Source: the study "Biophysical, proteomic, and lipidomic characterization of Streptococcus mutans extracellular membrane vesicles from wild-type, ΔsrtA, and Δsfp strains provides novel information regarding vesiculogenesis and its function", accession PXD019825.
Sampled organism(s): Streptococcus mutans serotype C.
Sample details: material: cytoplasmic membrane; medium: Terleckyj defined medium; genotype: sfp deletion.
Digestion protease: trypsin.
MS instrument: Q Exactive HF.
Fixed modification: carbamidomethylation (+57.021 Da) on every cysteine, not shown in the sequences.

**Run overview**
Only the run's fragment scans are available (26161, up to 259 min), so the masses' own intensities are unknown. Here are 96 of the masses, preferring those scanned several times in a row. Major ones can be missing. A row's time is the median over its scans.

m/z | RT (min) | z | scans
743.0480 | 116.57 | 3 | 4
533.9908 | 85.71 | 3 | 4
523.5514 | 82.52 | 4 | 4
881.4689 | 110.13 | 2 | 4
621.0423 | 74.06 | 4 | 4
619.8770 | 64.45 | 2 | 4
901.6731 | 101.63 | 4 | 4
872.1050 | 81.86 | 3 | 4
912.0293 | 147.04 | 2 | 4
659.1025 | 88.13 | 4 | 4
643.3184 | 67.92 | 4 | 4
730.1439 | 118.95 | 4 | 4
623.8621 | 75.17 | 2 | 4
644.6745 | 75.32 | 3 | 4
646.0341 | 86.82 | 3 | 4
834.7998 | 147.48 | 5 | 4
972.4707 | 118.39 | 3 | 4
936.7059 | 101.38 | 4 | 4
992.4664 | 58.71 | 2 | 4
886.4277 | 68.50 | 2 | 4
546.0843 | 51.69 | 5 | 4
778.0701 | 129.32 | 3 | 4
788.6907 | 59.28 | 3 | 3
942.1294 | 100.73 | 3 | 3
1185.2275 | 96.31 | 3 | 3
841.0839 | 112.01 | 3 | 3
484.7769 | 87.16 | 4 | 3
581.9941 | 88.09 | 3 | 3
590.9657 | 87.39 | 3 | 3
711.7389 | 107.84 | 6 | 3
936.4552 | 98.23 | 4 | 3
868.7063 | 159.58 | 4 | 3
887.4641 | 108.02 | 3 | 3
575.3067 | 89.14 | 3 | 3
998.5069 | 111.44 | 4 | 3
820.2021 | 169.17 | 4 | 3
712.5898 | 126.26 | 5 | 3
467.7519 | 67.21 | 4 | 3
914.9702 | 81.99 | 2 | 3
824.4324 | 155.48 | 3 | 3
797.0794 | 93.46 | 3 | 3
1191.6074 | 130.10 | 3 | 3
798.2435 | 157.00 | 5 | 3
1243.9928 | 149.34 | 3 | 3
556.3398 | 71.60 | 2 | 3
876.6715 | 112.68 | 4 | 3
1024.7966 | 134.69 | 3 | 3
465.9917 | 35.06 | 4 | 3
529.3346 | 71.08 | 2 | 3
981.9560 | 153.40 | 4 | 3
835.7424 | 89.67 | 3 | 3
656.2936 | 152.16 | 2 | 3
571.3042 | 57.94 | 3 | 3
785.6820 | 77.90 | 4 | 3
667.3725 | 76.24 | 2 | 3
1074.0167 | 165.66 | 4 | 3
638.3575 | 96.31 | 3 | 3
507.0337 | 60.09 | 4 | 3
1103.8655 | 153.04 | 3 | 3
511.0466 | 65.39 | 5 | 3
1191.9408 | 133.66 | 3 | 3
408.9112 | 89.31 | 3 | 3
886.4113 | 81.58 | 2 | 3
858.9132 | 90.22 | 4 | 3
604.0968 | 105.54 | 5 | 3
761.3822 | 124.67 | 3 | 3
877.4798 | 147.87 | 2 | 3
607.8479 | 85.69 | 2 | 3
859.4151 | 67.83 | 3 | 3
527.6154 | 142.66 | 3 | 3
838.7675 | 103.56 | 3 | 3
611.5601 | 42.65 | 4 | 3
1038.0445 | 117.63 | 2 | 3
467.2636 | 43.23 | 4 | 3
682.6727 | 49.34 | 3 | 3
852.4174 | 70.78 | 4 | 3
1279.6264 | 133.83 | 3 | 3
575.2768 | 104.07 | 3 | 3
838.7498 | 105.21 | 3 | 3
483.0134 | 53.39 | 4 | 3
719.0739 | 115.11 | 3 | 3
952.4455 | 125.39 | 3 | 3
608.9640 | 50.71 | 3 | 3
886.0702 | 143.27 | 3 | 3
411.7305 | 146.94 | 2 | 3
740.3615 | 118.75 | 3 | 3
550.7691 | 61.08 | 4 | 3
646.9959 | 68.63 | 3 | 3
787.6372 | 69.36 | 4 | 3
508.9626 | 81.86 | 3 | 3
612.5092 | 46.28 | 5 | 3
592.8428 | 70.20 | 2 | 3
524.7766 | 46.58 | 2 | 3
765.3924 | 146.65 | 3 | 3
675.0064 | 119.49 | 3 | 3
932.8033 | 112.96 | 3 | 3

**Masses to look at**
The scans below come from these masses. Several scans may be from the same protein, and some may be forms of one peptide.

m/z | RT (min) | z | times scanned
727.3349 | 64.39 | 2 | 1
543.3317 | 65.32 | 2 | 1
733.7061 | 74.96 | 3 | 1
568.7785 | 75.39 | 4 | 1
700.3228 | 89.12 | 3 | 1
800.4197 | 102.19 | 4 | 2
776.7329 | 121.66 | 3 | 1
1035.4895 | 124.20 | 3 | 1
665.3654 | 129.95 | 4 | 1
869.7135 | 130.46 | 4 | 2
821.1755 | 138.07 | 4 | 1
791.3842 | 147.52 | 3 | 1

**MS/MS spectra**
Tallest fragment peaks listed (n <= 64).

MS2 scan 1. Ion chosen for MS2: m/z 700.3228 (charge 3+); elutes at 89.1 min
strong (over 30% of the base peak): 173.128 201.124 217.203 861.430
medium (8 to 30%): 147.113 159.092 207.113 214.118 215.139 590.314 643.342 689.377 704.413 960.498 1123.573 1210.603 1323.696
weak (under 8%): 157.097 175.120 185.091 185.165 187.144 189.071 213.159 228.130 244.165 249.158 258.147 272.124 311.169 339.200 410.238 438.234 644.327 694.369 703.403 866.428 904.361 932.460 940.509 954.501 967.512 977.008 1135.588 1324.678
Annotated peaks: none
First choice: no confident match

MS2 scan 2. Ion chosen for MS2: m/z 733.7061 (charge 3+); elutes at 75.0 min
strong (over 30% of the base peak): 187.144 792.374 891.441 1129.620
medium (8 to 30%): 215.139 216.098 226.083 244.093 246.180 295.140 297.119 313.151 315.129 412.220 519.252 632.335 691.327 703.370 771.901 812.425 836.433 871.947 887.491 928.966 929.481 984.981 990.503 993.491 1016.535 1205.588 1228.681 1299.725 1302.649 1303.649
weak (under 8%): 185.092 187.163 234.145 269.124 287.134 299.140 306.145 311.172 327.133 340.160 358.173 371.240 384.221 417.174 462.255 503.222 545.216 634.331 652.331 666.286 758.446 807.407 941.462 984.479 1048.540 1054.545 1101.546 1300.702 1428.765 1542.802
Annotated peaks: y2+ +SK = 234.145 | y4+ +DL = 462.255 | y6+ +ND = 691.327 | y7+ +T = 792.374 | y8+ +V = 891.441 | y9+ +V = 990.503 | y11+ +SQ = 1205.588 | y12+ +P = 1302.649 | b6+ = 634.331 | b9+ +YVP = 993.491 | y10-NH3+ = 1101.546 | b3-H2O+ = 311.172 | int. SQA-H2O = 269.124 | int. SQA = 287.134 | int. PSQ-H2O = 295.140 | int. AAY = 306.145 | int. PSQ = 313.151 | int. SQAA = 358.173 | int. VPSQ = 412.220 | y12+ M+1 = 1303.649
First choice: ISQAAYYVPSQVVTNDDLSK as its M+1 isotope (0.90)
Source protein: Beta-ketoacyl-[acyl-carrier-protein] synthase III (fabH, Q8DSN2)

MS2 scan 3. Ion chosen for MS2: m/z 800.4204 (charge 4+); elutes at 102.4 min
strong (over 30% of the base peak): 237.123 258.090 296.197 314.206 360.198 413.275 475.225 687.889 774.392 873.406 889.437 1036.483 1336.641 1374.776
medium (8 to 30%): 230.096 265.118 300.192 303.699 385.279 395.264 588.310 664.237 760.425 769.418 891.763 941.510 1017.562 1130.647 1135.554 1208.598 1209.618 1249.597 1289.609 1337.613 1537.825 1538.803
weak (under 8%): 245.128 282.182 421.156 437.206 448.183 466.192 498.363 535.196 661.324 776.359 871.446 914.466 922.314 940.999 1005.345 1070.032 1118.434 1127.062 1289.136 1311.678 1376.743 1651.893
Annotated peaks: y6+ = 760.425 | y8+ +KE = 1017.562 | y9+ +L = 1130.647 | y11+ +PF = 1374.776 | y11++ = 687.889 | y12+ +Y = 1537.825 | y12++ = 769.418 | y15++ +ETI = 940.999 | y17++ +EE = 1070.032 | y18++ +N = 1127.062 | y19++ +Y = 1208.598 | y21+++ +PC = 891.763 | b3+ +LSI = 314.206 | b4+ +V = 413.275 | y7-H2O+ = 871.446 | b3-H2O+ = 296.197 | b4-H2O+ = 395.264 | a4+ = 385.279 | int. SIV-H2O = 282.182 | int. SIV = 300.192 | int. PCYN = 535.196 | int. PCYNE = 664.237 | y15++ M+1 = 941.510
First choice: LSIVIPCYNEEETIYPFLKETQKVER (0.90)
Source protein: Glycosyltransferase family 2 protein (IGS65_003960, I6L8M3)

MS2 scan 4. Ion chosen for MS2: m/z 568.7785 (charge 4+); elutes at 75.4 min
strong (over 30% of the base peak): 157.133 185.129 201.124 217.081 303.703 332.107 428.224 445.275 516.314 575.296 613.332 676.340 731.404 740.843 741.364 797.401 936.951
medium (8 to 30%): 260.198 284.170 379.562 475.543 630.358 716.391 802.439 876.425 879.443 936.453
Annotated peaks: y2+ +HK = 284.170 | y4+ +SG = 428.224 | y5+ +F = 575.296 | y6+ +T = 676.340 | y14++ = 797.401 | y16++ +DY = 936.453 | b2+ +IA = 185.129 | y8-H2O+ = 876.425 | a2+ = 157.133 | int. TDD = 332.107 | y16++ M+1 = 936.951
First choice: IATDDYLTDRVDFATFSGHK (0.90)
Source protein: Aminotransferase (SMU_841, Q8DUR2)

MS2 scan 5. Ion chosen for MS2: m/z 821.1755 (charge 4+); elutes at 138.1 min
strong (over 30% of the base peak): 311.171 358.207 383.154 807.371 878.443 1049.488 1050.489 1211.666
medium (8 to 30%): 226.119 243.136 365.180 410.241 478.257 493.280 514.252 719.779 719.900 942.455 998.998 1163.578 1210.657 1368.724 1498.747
Annotated peaks: none
First choice: no reliable match

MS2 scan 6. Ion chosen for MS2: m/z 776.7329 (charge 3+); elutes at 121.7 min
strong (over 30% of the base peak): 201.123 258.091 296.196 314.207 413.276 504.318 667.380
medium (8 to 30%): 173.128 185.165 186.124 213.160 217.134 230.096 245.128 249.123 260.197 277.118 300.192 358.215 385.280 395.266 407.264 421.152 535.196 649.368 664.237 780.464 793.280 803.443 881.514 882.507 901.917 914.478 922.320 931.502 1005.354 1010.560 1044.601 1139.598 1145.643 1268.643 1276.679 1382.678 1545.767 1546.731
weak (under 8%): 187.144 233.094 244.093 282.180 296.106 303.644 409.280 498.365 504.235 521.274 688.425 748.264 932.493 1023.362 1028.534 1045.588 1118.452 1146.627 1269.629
Annotated peaks: y2+ +LK = 260.197 | y3+ +F = 407.264 | y4+ +P = 504.318 | y5+ +Y = 667.380 | y6+ +I = 780.464 | y7+ +T = 881.514 | y8+ +E = 1010.560 | y9+ +E = 1139.598 | y10+ +E = 1268.643 | y11+ +N = 1382.678 | y14++ +PCY = 901.917 | b2+ +LS = 201.123 | b3+ +I = 314.207 | b4+ +V = 413.276 | b3-H2O+ = 296.196 | b4-H2O+ = 395.266 | a2+ = 173.128 | a4+ = 385.280 | int. IV-CO = 185.165 | int. IV = 213.160 | int. PF-CO = 217.134 | int. PC-CO = 230.096 | int. NE = 244.093 | int. PF = 245.128 | int. PC = 258.091 | int. SIV-H2O = 282.180 | int. SIV = 300.192 | int. PFL = 358.215 | int. PCY = 421.152 | int. IYPF = 521.274 | int. PCYN = 535.196 | int. PCYNE = 664.237 | int. PCYNEE = 793.280
First choice: LSIVIPCYNEEETIYPFLK (0.99)
Source protein: Glycosyltransferase family 2 protein (IGS65_003960, I6L8M3)

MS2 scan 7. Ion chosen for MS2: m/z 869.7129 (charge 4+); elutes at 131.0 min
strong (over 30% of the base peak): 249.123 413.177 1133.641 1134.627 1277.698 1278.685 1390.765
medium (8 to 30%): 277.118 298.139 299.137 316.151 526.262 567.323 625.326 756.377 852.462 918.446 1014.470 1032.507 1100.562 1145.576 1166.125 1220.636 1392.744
Annotated peaks: none
First choice: unknown

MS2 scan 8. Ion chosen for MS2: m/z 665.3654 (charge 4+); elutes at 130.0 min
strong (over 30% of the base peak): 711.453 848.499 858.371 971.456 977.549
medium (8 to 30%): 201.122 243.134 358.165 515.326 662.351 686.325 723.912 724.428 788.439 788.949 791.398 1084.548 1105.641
Annotated peaks: none
First choice: unidentified
Some peaks fit a peptide that may have been co-isolated: GDDRIWDILEEVIKEHPVLLNR (4+, m/z 665.61): y4+ = 515.326 | y6+ = 711.453 | b7+ = 858.371 | b8+ = 971.456 | y8+ = 977.549 | b9+ = 1084.548 | y9+ = 1105.641

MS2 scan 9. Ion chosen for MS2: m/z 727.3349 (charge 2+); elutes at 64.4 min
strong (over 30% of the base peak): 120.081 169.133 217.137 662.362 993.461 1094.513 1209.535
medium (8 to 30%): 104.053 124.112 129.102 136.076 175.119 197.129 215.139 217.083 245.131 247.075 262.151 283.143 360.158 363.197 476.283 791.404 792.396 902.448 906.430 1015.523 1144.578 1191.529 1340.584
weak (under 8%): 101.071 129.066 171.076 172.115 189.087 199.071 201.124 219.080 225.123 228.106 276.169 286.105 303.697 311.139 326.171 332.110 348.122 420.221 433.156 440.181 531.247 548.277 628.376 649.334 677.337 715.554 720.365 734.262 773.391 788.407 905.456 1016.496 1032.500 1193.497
Annotated peaks: y1+ +R = 175.119 | y2+ +S = 262.151 | y3+ +T = 363.197 | y4+ +I = 476.283 | y5+ +W = 662.362 | y6+ +E = 791.404 | y7+ +D = 906.430 | y8+ +S = 993.461 | y9+ +T = 1094.513 | y10+ +D = 1209.535 | y11+ +M = 1340.584 | b2+ +IM = 245.131 | b3+ +D = 360.158 | y6-H2O+ = 773.391 | y10-H2O+ = 1191.529 | a2+ = 217.137 | int. TS-H2O = 171.076 | int. TS = 189.087 | int. IT-H2O = 197.129 | int. DT-H2O = 199.071 | int. IT = 215.139 | int. DT = 217.083 | int. MD-CO = 219.080 | int. MD = 247.075 | int. SDE = 332.110 | int. MDT = 348.122 | int. TSDE = 433.156 | imm M = 104.053
First choice: IMDTSDEWITSR (0.99)
Source protein: Beta-ketoacyl-[acyl-carrier-protein] synthase III (fabH, Q8DSN2)

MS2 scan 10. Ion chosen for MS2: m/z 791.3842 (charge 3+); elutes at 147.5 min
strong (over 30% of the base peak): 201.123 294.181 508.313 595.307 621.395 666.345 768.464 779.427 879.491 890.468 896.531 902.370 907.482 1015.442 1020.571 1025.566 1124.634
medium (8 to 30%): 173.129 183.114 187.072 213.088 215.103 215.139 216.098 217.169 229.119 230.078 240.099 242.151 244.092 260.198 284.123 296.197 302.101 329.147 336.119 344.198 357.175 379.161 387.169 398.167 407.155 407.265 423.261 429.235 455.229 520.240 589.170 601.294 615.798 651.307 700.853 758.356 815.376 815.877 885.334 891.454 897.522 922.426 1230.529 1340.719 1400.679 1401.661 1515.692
Annotated peaks: y2+ +FK = 294.181 | y3+ +I = 407.265 | y4+ +T = 508.313 | y5+ +L = 621.395 | y6+ +F = 768.464 | y7+ +Q = 896.531 | y8+ +E = 1025.566 | y9+ +V = 1124.634 | b2+ +LS = 201.123 | b4+ +LD = 429.235 | b8+ = 902.370 | y7-NH3+ = 879.491 | b2-H2O+ = 183.114 | b3-H2O+ = 296.197 | a2+ = 173.129 | int. LT = 215.139 | int. SQ = 216.098 | int. LD = 229.119 | int. DN = 230.078 | int. QVE = 357.175
First choice: LSLDEDNDMSQVEQFLTIFK (0.99)
Source protein: Aminotransferase (SMU_841, Q8DUR2)

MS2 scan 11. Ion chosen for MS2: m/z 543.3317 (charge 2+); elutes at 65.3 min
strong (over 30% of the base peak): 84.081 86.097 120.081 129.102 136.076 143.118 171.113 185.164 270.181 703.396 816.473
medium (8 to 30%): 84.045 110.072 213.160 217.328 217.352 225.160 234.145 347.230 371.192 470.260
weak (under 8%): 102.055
Annotated peaks: y2+ +SK = 234.145 | y3+ +L = 347.230 | y7+ = 703.396 | y8+ +I = 816.473 | b2+ +GL = 171.113 | b3+ +V = 270.181 | y1-H2O+ = 129.102 | a2+ = 143.118 | int. LV-CO = 185.164 | int. LV = 213.160 | int. IGAE = 371.192 | imm E-H2O = 84.045 | imm K-NH3 = 84.081 | imm L/I = 86.097 | imm E = 102.055
First choice: GLVIGAEVLSK (0.99)
Source protein: Beta-ketoacyl-[acyl-carrier-protein] synthase III (fabH, Q8DSN2)

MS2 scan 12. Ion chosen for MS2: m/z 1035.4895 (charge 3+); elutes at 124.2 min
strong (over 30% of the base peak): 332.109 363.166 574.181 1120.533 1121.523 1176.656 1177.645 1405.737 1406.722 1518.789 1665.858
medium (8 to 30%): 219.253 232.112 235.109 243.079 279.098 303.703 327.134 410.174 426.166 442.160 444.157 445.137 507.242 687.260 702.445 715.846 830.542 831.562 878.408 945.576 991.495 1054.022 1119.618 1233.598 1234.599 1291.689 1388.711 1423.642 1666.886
Annotated peaks: y6+ = 702.445 | y7+ +K = 830.542 | y8+ +D = 945.576 | y10+ +SS = 1119.618 | y11+ +G = 1176.656 | y12+ +D = 1291.689 | y13+ +N = 1405.737 | y14+ +I = 1518.789 | y15+ +F = 1665.858 | y18++ +DYY = 1054.022 | y13-NH3+ = 1388.711 | b2-NH3+ = 243.079 | b4-H2O+ = 444.157 | b4-NH3+ = 445.137 | b5-NH3+ = 574.181 | b6-NH3+ = 687.260 | a2+ = 232.112 | int. DY = 279.098 | int. YY = 327.134 | int. SDE = 332.109 | int. FDY = 426.166 | int. DYY = 442.160
First choice: QMSDELFFDYYFINDGSSDKTLTVLR (0.90)
Source protein: Glycosyltransferase family 2 protein (IGS65_003960, I6L8M3)

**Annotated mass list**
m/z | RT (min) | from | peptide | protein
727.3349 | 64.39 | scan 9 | IMDTSDEWITSR | fabH
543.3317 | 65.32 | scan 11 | GLVIGAEVLSK | fabH
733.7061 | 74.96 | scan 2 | ISQAAYYVPSQVVTNDDLSK as its M+1 isotope | fabH
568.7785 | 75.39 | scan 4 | IATDDYLTDRVDFATFSGHK | Aminotransferase (Q8DUR2)
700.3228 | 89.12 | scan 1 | unknown | -
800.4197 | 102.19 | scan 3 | LSIVIPCYNEEETIYPFLKETQKVER | Glycosyltransferase family 2 protein (I6L8M3)
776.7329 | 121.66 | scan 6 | LSIVIPCYNEEETIYPFLK | Glycosyltransferase family 2 protein (I6L8M3)
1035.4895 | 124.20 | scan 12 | QMSDELFFDYYFINDGSSDKTLTVLR | Glycosyltransferase family 2 protein (I6L8M3)
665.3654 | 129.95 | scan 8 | unknown | -
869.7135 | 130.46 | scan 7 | unknown | -
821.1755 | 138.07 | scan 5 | unknown | -
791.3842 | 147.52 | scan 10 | LSLDEDNDMSQVEQFLTIFK | Aminotransferase (Q8DUR2)

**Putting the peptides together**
- Scans 2, 9 and 11: 3 peptides of Beta-ketoacyl-[acyl-carrier-protein] synthase III (fabH, Q8DSN2). These scans cover residues 6-37 and 134-144 of its 325 residues.
- Scans 3, 6 and 12: 3 peptides of Glycosyltransferase family 2 protein (IGS65_003960, I6L8M3). These scans cover residues 4-55 of its 308 residues.
- Scans 4 and 10: 2 peptides of Aminotransferase (SMU_841, Q8DUR2). These scans cover residues 183-202 and 351-370 of its 380 residues.